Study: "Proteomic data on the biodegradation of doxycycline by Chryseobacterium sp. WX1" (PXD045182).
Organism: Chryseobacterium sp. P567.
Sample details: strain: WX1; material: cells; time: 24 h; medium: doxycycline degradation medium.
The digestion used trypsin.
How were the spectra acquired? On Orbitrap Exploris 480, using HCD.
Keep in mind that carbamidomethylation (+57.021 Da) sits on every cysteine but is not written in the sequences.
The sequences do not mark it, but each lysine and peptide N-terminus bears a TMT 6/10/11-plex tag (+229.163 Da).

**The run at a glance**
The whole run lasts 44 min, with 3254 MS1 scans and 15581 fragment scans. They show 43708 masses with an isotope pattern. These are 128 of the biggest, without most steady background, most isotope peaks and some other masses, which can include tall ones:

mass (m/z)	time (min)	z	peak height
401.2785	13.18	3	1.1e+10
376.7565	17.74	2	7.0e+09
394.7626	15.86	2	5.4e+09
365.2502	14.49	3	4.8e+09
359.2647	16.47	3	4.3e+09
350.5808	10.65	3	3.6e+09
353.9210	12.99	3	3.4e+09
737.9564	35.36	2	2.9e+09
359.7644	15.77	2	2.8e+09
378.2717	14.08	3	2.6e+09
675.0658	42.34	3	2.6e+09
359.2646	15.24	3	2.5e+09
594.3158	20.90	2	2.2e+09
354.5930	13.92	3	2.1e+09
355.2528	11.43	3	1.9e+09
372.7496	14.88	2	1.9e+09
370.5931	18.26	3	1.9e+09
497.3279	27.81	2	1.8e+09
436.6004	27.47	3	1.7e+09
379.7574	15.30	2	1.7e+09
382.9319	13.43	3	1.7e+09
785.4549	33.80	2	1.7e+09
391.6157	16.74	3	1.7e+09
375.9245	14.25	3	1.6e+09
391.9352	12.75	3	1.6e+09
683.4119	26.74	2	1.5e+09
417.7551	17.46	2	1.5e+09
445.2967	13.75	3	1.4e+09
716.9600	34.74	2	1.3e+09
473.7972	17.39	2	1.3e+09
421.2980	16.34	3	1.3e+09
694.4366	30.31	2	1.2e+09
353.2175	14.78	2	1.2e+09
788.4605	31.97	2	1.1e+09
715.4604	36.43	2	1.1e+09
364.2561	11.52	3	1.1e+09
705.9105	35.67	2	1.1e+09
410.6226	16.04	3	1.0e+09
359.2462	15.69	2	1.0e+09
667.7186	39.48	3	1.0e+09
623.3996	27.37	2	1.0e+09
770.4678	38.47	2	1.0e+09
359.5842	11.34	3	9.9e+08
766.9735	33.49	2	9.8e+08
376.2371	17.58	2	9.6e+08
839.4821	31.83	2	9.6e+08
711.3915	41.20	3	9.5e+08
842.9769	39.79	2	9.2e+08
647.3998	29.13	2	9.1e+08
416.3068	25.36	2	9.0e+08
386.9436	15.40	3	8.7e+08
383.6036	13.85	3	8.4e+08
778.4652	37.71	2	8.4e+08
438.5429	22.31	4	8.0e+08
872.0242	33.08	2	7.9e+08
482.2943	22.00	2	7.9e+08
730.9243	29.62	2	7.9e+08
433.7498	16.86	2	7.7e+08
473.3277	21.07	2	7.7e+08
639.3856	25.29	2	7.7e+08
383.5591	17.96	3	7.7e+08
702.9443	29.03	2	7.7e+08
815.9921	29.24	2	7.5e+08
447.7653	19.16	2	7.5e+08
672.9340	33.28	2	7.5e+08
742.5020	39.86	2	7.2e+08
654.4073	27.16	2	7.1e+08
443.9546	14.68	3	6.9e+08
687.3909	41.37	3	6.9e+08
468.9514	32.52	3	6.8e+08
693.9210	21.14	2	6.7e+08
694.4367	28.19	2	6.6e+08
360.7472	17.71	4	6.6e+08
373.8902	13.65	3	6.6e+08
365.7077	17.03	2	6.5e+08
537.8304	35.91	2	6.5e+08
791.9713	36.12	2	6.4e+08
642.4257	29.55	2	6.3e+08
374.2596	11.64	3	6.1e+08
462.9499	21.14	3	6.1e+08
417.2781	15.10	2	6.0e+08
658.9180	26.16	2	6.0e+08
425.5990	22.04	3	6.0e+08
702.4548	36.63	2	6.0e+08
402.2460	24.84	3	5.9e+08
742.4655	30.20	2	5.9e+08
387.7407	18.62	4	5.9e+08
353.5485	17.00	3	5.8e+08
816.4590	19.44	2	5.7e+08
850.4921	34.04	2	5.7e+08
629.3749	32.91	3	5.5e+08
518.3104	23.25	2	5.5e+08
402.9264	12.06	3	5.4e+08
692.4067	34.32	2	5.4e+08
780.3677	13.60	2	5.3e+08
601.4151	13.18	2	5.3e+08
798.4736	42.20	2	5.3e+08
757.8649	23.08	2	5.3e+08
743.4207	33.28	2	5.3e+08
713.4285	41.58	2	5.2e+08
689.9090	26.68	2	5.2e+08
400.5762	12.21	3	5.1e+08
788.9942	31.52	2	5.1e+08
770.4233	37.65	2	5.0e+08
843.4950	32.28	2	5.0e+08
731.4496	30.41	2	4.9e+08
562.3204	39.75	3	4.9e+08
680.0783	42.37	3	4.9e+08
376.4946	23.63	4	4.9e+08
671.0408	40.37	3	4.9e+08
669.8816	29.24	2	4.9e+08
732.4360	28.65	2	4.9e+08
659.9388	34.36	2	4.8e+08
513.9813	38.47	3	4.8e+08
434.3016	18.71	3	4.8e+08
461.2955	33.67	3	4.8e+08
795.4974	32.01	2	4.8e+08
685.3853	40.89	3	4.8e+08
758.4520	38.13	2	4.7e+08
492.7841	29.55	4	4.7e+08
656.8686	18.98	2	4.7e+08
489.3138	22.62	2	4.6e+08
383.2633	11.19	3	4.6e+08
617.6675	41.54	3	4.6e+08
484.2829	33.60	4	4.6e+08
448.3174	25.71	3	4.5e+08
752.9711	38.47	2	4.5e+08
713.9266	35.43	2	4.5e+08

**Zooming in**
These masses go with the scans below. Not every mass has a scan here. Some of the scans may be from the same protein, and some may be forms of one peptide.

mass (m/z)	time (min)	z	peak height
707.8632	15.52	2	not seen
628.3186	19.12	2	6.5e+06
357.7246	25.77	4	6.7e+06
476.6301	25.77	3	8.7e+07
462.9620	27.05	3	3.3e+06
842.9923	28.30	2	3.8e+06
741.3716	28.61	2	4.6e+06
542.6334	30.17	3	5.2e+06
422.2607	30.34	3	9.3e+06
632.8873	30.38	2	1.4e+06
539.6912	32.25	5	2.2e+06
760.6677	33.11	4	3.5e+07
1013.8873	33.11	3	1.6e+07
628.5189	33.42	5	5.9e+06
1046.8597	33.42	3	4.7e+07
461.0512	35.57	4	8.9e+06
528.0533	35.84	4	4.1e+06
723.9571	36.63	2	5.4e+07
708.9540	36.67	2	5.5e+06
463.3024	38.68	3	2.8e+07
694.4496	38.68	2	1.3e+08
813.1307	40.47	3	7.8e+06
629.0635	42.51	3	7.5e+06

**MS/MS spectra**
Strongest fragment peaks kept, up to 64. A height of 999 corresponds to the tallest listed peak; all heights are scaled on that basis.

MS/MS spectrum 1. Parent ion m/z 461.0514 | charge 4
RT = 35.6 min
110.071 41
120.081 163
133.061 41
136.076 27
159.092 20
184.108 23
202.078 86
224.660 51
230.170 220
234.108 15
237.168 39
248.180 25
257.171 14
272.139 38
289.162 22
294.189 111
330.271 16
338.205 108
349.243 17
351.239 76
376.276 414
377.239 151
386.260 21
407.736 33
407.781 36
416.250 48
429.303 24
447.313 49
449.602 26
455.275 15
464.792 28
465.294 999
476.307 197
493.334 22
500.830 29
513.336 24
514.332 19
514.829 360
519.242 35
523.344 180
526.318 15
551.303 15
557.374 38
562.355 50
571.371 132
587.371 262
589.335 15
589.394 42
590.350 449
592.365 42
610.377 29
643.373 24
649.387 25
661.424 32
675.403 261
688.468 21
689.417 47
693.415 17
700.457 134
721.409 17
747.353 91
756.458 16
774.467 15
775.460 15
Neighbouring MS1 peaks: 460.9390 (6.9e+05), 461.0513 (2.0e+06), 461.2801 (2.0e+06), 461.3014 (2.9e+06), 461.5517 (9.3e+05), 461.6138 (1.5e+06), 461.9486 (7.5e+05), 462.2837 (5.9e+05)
Matched peaks: b4(2+) at 465.29, y1 at 376.28, b5(2+) at 514.83, y4 at 587.37, tag ion at 230.17, y5 at 700.46, b6(2+) at 571.37, y4(2+) at 294.19, b2(2+) at 351.24, y2 at 447.31, b3(2+) at 407.78, y2-H2O at 429.30
Peptide matches:
1. NKIDVILGT[Dehydrated]AK - very likely

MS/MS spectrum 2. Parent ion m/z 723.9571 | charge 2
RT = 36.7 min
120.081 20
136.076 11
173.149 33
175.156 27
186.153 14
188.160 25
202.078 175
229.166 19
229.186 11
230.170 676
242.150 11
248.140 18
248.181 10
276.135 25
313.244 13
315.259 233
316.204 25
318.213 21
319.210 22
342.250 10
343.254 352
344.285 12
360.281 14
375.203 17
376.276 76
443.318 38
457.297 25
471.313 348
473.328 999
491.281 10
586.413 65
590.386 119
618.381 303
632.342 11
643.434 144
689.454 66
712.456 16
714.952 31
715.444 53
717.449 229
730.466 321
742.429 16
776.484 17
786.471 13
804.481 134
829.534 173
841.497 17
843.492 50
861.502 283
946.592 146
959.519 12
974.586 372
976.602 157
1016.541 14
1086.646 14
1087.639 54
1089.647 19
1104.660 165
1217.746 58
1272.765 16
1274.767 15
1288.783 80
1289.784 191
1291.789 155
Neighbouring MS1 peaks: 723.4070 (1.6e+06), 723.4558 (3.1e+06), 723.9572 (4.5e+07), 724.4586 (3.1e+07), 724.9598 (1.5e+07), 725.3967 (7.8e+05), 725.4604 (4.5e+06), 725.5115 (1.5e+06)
Matched peaks: y2 at 473.33, tag ion at 230.17, b7 at 974.59, b1 at 343.25, b2 at 471.31, y5 at 730.47, b3 at 618.38, b6 at 861.50, a1 at 315.26, b4 at 717.45, y6 at 829.53, y8 at 1104.66, y7 at 976.60, a7 at 946.59, y4 at 643.43, b5 at 804.48, a3 at 590.39, y1 at 376.28, a4 at 689.45, y3 at 586.41, y8-NH3 at 1087.64, parent-NH3(2+) at 715.44, b6-H2O at 843.49, a2 at 443.32, parent-H2O(2+) at 714.95, internal QF at 276.14, imm F at 120.08, internal QF-CO at 248.14, internal QFV at 375.20, a5 at 776.48, y5-H2O at 712.46, y8-H2O at 1086.65, b5-H2O at 786.47
Peptide matches:
1. IQFVSGLPK - near certain

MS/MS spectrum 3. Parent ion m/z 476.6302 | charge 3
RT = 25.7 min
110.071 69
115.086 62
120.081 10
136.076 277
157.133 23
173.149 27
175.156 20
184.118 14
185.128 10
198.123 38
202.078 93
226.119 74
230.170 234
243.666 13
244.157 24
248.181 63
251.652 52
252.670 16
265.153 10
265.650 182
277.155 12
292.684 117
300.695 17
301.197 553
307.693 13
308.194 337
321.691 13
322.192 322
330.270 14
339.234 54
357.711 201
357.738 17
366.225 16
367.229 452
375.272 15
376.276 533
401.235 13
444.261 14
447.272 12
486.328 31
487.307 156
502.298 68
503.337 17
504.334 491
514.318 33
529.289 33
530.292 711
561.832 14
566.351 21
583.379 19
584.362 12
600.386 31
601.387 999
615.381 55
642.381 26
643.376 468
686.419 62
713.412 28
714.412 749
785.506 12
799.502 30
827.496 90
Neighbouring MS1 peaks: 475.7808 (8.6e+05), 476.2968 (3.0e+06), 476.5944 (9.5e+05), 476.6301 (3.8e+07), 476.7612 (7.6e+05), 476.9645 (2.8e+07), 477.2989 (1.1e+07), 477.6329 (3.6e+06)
Matched peaks: y3 at 601.39, b4 at 714.41, b2 at 530.29, y3(2+) at 301.20, y1 at 376.28, y2 at 504.33, b3 at 643.38, b1 at 367.23, b3(2+) at 322.19, imm Y at 136.08, tag ion at 230.17, b4(2+) at 357.71, b2(2+) at 265.65, y2-NH3 at 487.31, y3-NH3(2+) at 292.68, b5 at 827.50, internal PQ at 226.12, imm H at 110.07, a2 at 502.30, a4 at 686.42, a3 at 615.38, a1 at 339.23, internal PQ-CO at 198.12, a5 at 799.50, y2-NH3(2+) at 244.16, internal LA-CO at 157.13, y3-H2O at 583.38, y4(2+) at 357.74, y2(2+) at 252.67, b1(2+) at 184.12, y5 at 785.51, y3-NH3 at 584.36, internal YL at 277.16, internal LA at 185.13
Peptide matches:
1. HYLALPQK - near certain

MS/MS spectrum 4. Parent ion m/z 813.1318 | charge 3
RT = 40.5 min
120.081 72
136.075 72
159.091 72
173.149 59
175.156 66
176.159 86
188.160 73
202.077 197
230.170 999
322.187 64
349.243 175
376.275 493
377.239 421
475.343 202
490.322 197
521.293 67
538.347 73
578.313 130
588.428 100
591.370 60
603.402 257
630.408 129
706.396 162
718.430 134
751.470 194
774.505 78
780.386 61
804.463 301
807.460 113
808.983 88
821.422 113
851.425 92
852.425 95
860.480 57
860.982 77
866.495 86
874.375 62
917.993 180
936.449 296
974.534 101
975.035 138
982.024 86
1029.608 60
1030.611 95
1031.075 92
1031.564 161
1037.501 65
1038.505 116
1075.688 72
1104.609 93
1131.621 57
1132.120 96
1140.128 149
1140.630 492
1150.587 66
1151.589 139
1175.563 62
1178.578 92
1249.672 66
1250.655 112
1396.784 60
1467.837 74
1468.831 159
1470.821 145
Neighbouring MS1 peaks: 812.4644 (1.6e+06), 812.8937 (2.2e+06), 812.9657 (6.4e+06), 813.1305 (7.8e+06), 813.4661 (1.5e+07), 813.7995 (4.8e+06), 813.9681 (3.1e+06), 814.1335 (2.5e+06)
Matched peaks: tag ion at 230.17, y1 at 376.28, b1 at 377.24, b6 at 936.45, y3 at 603.40, y2 at 475.34, b2 at 490.32, y9(2+) at 751.47, b12(2+) at 917.99, a1 at 349.24, b4 at 706.40, b14(2+) at 1031.56, y13(2+) iso1 at 975.04, y4 at 718.43, y7(2+) at 630.41, b5 at 821.42, parent-NH3(3+) at 807.46, y13(2+) at 974.53, b8 at 1178.58, y14(2+) at 1031.08, y10(2+) at 808.98, y11(2+) at 866.50, b13(2+) at 982.02, b11(2+) iso1 at 860.98, y5(2+) at 538.35, y5 at 1075.69, imm F at 120.08, a8 at 1150.59, b3 at 591.37, b11(2+) at 860.48
Peptide matches:
1. FITDDDIEALKDQVK - near certain

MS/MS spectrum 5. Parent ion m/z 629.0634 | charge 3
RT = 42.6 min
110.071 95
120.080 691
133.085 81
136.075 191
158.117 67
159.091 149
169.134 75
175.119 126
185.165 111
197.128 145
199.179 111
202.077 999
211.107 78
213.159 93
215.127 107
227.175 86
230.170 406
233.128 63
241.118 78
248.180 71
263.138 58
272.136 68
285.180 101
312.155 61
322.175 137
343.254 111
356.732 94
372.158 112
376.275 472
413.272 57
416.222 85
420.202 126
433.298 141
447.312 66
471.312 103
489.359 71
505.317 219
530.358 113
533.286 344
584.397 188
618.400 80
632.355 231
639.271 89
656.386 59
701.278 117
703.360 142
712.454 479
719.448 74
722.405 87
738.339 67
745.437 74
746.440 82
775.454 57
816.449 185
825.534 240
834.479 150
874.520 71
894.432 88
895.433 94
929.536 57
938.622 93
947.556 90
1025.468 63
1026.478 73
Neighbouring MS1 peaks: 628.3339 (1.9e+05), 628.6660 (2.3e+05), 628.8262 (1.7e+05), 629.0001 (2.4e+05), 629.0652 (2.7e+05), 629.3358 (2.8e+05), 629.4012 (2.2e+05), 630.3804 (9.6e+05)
Matched peaks: b5 at 712.45, y1 at 376.28, tag ion at 230.17, b6 at 825.53, y2 at 505.32, b4 at 584.40, y5 at 834.48, b3 at 471.31, b7 at 938.62, y6 at 947.56, y3 at 618.40, y4 at 719.45
Peptide matches:
1. VAAIQIIIDTLEK - near certain

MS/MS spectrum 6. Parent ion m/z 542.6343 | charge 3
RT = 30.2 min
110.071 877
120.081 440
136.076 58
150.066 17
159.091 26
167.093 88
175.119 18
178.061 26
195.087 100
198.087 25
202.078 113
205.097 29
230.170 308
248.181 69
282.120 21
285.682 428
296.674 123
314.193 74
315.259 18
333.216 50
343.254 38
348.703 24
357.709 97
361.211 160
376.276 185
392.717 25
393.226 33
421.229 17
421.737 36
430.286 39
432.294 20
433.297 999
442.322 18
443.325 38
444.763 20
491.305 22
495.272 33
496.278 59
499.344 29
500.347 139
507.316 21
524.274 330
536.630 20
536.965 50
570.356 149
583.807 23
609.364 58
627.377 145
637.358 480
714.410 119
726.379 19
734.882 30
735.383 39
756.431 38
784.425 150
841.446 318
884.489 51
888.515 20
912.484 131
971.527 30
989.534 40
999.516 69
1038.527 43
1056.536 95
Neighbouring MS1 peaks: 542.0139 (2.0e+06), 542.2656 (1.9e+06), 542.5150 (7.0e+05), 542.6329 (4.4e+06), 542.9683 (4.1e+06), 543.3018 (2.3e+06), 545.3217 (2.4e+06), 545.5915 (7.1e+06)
Matched peaks: y2 at 433.30, imm H at 110.07, b3 at 637.36, imm F at 120.08, y3(2+) at 285.68, b2 at 524.27, b5 at 841.45, tag ion at 230.17, y1 at 376.28, b1 at 361.21, b4 at 784.43, y3 at 570.36, y4 at 627.38, b6 at 912.48, y5 at 714.41, internal GH at 195.09, y5(2+) at 357.71, b8 at 1056.54, internal GH-CO at 167.09, y4(2+) at 314.19, b7 at 999.52, a2 at 496.28, a3 at 609.36, imm Y at 136.08, a6 at 884.49, a1 at 333.22, b8-H2O at 1038.53, y8 at 989.53, a4 at 756.43, y7(2+) at 421.74, y8(2+) at 495.27, y6(2+) at 393.23, y8-H2O at 971.53, internal FG at 205.10, y5-H2O(2+) at 348.70, internal SGH at 282.12, parent-H2O(3+) at 536.63
Peptide matches:
1. MYLFGASGHGK - near certain

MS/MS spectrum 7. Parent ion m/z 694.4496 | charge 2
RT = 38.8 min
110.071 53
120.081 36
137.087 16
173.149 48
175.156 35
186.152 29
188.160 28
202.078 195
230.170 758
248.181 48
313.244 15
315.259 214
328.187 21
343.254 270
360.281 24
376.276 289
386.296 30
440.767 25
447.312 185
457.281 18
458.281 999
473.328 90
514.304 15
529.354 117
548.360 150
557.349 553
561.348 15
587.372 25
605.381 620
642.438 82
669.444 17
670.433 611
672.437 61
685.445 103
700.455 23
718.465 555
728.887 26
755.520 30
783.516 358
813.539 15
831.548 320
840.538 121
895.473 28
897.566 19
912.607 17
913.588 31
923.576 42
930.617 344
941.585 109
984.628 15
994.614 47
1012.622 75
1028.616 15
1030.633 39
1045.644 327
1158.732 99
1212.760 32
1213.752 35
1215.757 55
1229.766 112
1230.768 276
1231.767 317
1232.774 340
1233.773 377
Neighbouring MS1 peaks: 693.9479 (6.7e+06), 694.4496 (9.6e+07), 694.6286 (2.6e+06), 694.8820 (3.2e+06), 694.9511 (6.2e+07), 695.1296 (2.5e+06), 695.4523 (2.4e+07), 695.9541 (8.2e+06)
Matched peaks: b2 at 458.28, tag ion at 230.17, y4 at 605.38, b4 at 670.43, y5 at 718.47, b3 at 557.35, b5 at 783.52, y7 at 930.62, y8 at 1045.64, y6 at 831.55, y1 at 376.28, b1 at 343.25, a1 at 315.26, y2 at 447.31, y3 at 548.36, b6 at 840.54, a3 at 529.35, b7 at 941.59, parent-H2O(2+) at 685.45, a4 at 642.44, b8 at 1012.62, b8-H2O at 994.61, b7-H2O at 923.58, y7-NH3 at 913.59, a5 at 755.52, y4-H2O at 587.37, y5-H2O at 700.46, internal DVI at 328.19, y7-H2O at 912.61, y6-H2O at 813.54, a8 at 984.63, y8-NH3 at 1028.62
Peptide matches:
1. IDVILGTAK - near certain

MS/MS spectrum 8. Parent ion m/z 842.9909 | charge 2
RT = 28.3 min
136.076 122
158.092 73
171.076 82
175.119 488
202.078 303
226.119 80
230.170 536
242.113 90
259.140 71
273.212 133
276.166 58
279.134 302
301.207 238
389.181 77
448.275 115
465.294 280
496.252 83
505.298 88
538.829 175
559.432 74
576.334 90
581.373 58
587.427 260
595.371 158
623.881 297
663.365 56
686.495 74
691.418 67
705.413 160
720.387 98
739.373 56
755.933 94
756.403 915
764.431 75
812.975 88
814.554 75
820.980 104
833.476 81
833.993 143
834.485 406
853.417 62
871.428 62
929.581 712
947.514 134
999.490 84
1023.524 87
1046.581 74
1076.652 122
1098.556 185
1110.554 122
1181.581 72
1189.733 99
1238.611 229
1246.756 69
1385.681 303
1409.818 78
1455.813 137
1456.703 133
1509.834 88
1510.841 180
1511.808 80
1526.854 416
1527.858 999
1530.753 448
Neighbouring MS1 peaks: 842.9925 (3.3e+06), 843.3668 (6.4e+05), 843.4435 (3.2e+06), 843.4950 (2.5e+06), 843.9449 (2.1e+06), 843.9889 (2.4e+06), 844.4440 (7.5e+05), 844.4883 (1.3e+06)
Matched peaks: y6 at 756.40, b4 at 929.58, tag ion at 230.17, y1 at 175.12, parent-NH3(2+) at 834.49, b7(2+) at 623.88, b1 at 587.43, y9 at 1098.56, b5(2+) at 538.83, b8(2+) at 705.41, b6(2+) at 595.37, parent-H2O(2+) at 833.99, b5 at 1076.65, imm Y at 136.08, b6 at 1189.73, b9(2+) at 755.93, y8 at 999.49, y4 at 496.25, b8 at 1409.82, b3 at 814.55, a1 at 559.43, b2 at 686.50, y1-NH3 at 158.09, y2-NH3 at 259.14, b7 at 1246.76, y7 at 871.43, y7-H2O at 853.42, y2 at 276.17, y6-NH3 at 739.37
Peptide matches:
1. KVQDFIGYTR - near certain

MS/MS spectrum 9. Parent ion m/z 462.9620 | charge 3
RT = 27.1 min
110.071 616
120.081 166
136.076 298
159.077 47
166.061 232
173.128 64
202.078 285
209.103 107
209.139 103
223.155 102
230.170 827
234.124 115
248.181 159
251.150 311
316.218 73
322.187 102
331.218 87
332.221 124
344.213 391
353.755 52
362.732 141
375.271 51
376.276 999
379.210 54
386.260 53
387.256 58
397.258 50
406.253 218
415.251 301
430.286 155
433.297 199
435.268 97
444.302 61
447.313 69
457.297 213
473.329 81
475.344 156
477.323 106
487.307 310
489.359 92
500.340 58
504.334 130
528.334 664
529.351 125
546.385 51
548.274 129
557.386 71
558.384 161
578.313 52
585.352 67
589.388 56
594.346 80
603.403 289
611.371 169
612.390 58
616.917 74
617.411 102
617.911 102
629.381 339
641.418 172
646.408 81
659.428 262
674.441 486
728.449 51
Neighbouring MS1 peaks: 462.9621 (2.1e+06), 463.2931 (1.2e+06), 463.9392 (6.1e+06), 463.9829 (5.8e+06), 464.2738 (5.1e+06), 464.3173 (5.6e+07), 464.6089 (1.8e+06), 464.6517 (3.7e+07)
Matched peaks: tag ion at 230.17, b3 at 528.33, b1 at 344.21, y6 at 659.43, b2 at 457.30, b4 at 641.42, y5 at 558.38, y3 at 332.22, a1 at 316.22, a3 at 500.34, b5 at 728.45
Peptide matches:
1. NIALSTLLLIS - near certain

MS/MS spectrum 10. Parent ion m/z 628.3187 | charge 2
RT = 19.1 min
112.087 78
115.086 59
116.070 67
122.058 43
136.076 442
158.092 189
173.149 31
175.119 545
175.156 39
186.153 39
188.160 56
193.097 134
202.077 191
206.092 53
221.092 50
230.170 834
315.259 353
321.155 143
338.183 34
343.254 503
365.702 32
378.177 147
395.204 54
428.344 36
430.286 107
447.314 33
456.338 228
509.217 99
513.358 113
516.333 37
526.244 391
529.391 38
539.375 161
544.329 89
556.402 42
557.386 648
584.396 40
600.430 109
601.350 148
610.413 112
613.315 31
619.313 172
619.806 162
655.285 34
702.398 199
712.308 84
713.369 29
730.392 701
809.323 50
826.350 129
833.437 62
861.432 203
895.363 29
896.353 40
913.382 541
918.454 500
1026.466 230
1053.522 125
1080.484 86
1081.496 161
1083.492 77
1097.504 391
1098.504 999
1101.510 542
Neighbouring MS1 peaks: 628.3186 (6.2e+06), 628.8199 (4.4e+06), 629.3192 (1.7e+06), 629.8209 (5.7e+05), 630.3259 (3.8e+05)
Matched peaks: tag ion at 230.17, b5 at 730.39, y1 at 175.12, y8 at 913.38, b1 at 343.25, b7 at 918.45, imm Y at 136.08, y4 at 526.24, a1 at 315.26, b6 at 861.43, a5 at 702.40, y1-NH3 at 158.09, parent-H2O(2+) at 619.31, parent-NH3(2+) at 619.81, b4 at 601.35, y3-NH3 at 378.18, y2-NH3 at 321.16, internal GY-CO at 193.10, y7 at 826.35, b2 at 430.29, y4-NH3 at 509.22, b3 at 544.33, y6 at 712.31, imm R-NH3 at 112.09, a6 at 833.44, y3 at 395.20, internal GY at 221.09, y7-NH3 at 809.32, y8-NH3 at 896.35, a3 at 516.33, y5 at 655.29, y2 at 338.18, b5-NH3 at 713.37, y8-H2O at 895.36
Peptide matches:
1. LSNGEMGYR - near certain

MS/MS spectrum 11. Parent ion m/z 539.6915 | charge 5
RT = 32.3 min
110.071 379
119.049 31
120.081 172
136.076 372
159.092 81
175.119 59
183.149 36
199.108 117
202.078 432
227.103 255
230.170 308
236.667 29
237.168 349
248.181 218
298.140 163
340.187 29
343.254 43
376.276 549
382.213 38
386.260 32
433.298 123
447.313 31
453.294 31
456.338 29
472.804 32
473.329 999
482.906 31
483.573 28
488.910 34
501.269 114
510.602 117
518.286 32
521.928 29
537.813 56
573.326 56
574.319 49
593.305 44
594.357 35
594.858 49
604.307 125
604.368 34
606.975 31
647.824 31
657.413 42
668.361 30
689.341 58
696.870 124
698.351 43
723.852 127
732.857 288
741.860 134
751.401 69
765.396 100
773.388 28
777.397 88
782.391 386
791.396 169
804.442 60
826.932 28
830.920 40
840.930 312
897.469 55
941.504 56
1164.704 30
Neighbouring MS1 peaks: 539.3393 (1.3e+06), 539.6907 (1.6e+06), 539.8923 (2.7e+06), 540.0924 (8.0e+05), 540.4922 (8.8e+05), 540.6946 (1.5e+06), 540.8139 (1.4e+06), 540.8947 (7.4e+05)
Matched peaks: y2 at 473.33, y1 at 376.28, b13-H2O(2+) at 782.39, imm H at 110.07, y2(2+) at 237.17, b14(2+) at 840.93, tag ion at 230.17, b12-H2O(2+) at 732.86, internal PE at 227.10, imm F at 120.08, b13(2+) at 791.40, internal PEA at 298.14, b12(2+) at 741.86, b9(2+) at 604.31, internal PE-CO at 199.11, b6 at 804.44, b11-H2O(2+) at 689.34, b7 at 941.50, b15(2+) at 897.47, b11(2+) at 698.35, y3 at 604.37, b10(2+) at 647.82, internal LPE at 340.19
Peptide matches:
1. GFGALEHHESTSVVLPEAMPK - near certain

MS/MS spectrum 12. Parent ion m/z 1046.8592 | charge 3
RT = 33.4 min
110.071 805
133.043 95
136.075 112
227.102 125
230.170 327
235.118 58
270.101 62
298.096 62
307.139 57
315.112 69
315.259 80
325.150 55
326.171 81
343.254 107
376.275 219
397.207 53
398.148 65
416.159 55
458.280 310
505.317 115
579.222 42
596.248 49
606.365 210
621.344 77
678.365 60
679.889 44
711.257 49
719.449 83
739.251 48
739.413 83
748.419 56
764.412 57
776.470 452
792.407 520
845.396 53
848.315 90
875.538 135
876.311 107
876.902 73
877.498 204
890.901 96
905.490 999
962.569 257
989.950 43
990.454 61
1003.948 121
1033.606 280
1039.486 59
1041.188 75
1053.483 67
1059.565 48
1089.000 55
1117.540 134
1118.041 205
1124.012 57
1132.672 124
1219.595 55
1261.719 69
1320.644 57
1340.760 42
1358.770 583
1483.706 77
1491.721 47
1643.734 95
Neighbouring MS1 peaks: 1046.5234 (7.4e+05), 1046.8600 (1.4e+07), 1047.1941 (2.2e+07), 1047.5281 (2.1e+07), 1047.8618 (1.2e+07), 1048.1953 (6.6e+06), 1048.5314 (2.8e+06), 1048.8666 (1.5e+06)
Matched peaks: b6 at 905.49, imm H at 110.07, y11 at 1358.77, b5 at 792.41, y5 at 776.47, tag ion at 230.17, b2 at 458.28, y8 at 1033.61, y7 at 962.57, y1 at 376.28, y3 at 606.37, y18(2+) iso1 at 1118.04, a6 at 877.50, y6 at 875.54, y18(2+) at 1117.54, internal PE at 227.10, y9 at 1132.67, b15(2+) at 1003.95, y2 at 505.32, imm Y at 136.08, b1 at 343.25, b13(2+) at 890.90, imm C(cam) at 133.04, b12 at 1643.73, y12-H2O(2+) at 739.41, y4 at 719.45, internal PEV at 326.17, a1 at 315.26, b3 at 621.34, b11 at 1483.71, parent-NH3(3+) at 1041.19, y10 at 1261.72, internal PGC at 315.11, b16(2+) at 1053.48, internal CH-CO at 270.10, internal CH at 298.10, b4 at 678.37, internal HP at 235.12, b18-NH3(2+) at 1124.01, a5 at 764.41, b10 at 1320.64, y12(2+) at 748.42, b9 at 1219.60, b17(2+) at 1089.00, internal PGCT at 416.16, internal PEVA at 397.21, internal PGCTYC at 739.25, b8 at 1059.57, y11(2+) at 679.89, internal PGCTY at 579.22, y11-H2O at 1340.76
Peptide matches:
1. IDYGNIPGCTYCHPEVASVGLTEK - near certain

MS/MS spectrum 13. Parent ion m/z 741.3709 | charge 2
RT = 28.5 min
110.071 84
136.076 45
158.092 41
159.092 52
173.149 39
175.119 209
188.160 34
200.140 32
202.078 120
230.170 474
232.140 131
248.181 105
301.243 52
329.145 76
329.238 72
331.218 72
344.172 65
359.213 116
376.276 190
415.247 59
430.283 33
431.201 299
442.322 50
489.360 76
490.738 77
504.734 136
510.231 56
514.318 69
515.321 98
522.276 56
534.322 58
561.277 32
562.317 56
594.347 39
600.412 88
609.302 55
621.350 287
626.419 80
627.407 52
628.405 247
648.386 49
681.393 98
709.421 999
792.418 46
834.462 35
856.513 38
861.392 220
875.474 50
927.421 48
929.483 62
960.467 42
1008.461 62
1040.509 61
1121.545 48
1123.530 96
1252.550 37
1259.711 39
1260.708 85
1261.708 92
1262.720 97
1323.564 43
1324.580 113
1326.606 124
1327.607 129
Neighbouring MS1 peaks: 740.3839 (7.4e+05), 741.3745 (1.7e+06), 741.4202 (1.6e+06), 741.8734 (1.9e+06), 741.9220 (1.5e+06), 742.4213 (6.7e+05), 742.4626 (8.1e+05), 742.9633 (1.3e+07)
Matched peaks: tag ion at 230.17, b5(2+) at 431.20, y4 at 621.35, b5 at 861.39, y1 at 175.12, b6(2+) at 504.73, b1 at 359.21, y8 at 1123.53, imm H at 110.07, a1 at 331.22, y2-NH3 at 344.17, b6 at 1008.46, b2 at 522.28, b3 at 609.30, imm W at 159.09, b7 at 1121.55, imm Y at 136.08, y7 at 960.47, y1-NH3 at 158.09, b7(2+) at 561.28
Peptide matches:
1. EYSHDFLWR - near certain

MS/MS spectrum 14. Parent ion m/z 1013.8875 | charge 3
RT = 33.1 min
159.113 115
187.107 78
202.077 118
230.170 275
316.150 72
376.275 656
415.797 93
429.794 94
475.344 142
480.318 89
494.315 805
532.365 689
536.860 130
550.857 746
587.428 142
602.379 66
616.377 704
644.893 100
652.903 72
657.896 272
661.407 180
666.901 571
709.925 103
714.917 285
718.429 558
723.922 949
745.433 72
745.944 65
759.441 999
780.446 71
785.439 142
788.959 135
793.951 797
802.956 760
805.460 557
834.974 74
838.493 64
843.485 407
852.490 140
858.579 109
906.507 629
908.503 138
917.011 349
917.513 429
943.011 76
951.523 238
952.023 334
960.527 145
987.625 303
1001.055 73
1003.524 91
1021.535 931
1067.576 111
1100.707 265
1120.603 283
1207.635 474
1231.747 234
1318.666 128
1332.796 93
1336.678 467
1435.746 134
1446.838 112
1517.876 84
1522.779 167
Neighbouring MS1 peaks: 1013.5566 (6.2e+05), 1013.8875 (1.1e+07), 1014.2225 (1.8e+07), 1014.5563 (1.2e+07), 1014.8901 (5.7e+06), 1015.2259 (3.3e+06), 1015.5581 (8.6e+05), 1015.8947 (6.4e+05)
Matched peaks: b10(2+) at 759.44, b9(2+) at 723.92, y8 at 1021.54, b5(2+) at 494.32, b11-H2O(2+) at 793.95, b11(2+) at 802.96, b6(2+) at 550.86, b7(2+) at 616.38, y3 at 532.37, y1 at 376.28, y7 at 906.51, b8(2+) at 666.90, y5 at 718.43, y6 at 805.46, y10 at 1207.64, y11 at 1336.68, b13(2+) iso1 at 917.51, b12-H2O(2+) at 843.49, b13(2+) at 917.01, b14-NH3(2+) at 952.02, b5 at 987.63, b9-H2O(2+) at 714.92, y9 at 1120.60, tag ion at 230.17, b8-H2O(2+) at 657.90, b6 at 1100.71, b14-H2O(2+) at 951.52, b7 at 1231.75, y4 at 661.41, y13 at 1522.78, b14(2+) at 960.53, y2 at 475.34, b1 at 587.43, b12(2+) at 852.49, b13-NH3(2+) at 908.50, y12 at 1435.75, y11-H2O at 1318.67, internal SV-CO at 159.11, b9 at 1446.84, b16(2+) at 1067.58, b4 at 858.58, b4(2+) at 429.79, b8 at 1332.80, y8-H2O at 1003.52, b10 at 1517.88, internal SV at 187.11, b15-H2O(2+) at 1001.06, internal SVE at 316.15
Peptide matches:
1. KTGIEIMTNASVESVDTSGEGVK - near certain

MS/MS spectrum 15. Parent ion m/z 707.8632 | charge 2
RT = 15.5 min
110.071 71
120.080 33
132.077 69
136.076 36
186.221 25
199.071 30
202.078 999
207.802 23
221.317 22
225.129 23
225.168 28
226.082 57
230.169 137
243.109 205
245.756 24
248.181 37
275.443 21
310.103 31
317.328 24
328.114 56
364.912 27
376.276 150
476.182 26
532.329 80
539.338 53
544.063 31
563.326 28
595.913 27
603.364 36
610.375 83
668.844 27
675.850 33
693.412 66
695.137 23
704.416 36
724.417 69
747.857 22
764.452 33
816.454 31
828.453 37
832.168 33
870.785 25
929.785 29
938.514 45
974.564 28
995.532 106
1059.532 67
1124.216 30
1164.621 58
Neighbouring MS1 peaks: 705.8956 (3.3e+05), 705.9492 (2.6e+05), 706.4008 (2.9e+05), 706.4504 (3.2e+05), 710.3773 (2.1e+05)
Matched peaks: -
Peptide matches: unidentified

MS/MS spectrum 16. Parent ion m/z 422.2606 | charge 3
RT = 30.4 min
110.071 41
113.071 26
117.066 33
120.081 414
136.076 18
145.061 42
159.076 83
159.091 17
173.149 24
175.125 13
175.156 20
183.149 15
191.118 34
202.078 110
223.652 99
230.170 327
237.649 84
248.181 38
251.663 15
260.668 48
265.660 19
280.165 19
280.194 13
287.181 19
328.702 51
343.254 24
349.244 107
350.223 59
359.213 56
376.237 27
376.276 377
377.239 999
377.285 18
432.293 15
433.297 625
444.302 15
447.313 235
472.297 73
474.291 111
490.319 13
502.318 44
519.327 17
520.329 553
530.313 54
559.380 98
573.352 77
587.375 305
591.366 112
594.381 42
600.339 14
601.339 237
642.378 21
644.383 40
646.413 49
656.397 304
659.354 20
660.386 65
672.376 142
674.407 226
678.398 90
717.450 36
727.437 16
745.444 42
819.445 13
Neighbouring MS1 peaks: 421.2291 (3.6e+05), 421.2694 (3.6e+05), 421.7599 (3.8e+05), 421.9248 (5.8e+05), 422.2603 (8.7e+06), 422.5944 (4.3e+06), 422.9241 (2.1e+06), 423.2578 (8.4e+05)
Matched peaks: b1 at 377.24, y2 at 433.30, y3 at 520.33, imm F at 120.08, y1 at 376.28, tag ion at 230.17, b3 at 587.38, b4-H2O at 656.40, b4 at 674.41, y4 at 591.37, b2 at 474.29, a1 at 349.24, a3 at 559.38, y5 at 678.40, internal SA at 159.08, y4-H2O at 573.35, y5-H2O at 660.39, a4 at 646.41, y3(2+) at 260.67, y3-H2O at 502.32, b5 at 745.44, internal SG at 145.06, a5 at 717.45, internal SG-CO at 117.07, y4-H2O(2+) at 287.18, b5-H2O at 727.44, y3-H2O(2+) at 251.66
Peptide matches:
1. FPLSASGK - near certain

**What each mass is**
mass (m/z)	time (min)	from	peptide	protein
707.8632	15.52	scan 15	unlabelled	-
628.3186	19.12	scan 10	LSNGEMGYR	Peptidase M61 (A0A411DQB2)
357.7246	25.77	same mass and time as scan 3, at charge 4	HYLALPQK	Polyphosphate kinase 2 family protein (A0A411DJS9)
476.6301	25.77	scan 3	HYLALPQK	Polyphosphate kinase 2 family protein (A0A411DJS9)
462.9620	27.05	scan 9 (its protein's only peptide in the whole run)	NIALSTLLLIS	Outer membrane lipoprotein carrier protein (A0A1N7QV86) (rests on one peptide)
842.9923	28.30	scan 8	KVQDFIGYTR	Peptidase M61 (A0A411DQB2)
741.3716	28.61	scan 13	EYSHDFLWR	Polyphosphate kinase 2 family protein (A0A411DJS9)
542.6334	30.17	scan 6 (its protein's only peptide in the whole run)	MYLFGASGHGK	Acetyltransferase (A0A411DJP5) (rests on one peptide)
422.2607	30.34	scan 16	FPLSASGK	lpdA
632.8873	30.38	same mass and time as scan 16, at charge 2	FPLSASGK	lpdA
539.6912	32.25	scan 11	GFGALEHHESTSVVLPEAMPK	Peptidase M61 (A0A411DQB2)
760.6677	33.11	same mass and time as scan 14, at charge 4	KTGIEIMTNASVESVDTSGEGVK	lpdA
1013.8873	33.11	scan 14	KTGIEIMTNASVESVDTSGEGVK	lpdA
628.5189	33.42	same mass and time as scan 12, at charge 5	IDYGNIPGCTYCHPEVASVGLTEK	lpdA
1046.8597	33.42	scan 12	IDYGNIPGCTYCHPEVASVGLTEK	lpdA
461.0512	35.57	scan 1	NKIDVILGT[Dehydrated]AK	lpdA
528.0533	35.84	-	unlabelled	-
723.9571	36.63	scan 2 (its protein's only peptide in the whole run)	IQFVSGLPK	acs (rests on one peptide)
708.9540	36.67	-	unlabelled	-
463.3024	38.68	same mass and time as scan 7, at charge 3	IDVILGTAK	lpdA
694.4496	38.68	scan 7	IDVILGTAK	lpdA
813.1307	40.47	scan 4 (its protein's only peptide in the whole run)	FITDDDIEALKDQVK	ftsA (rests on one peptide)
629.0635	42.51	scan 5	VAAIQIIIDTLEK	Polyphosphate kinase 2 family protein (A0A411DJS9)

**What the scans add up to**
- Scans 1, 7, 12, 14 and 16: 5 peptides of Dihydrolipoyl dehydrogenase (lpdA, A0A411DMB2, Chryseobacterium indologenes). These scans cover residues 103-113, 224-246, 338-361 and 375-382 of its 462 residues.
- Scans 3, 5 and 13: 3 peptides of Polyphosphate kinase 2 family protein (EU348_05230, A0A411DJS9, Chryseobacterium indologenes). These scans cover residues 99-115 and 251-263 of its 289 residues.
- Scans 8, 10 and 11: 3 peptides of Peptidase M61 (EU348_15740, A0A411DQB2, Chryseobacterium indologenes). These scans cover residues 271-291, 417-425 and 548-557 of its 618 residues.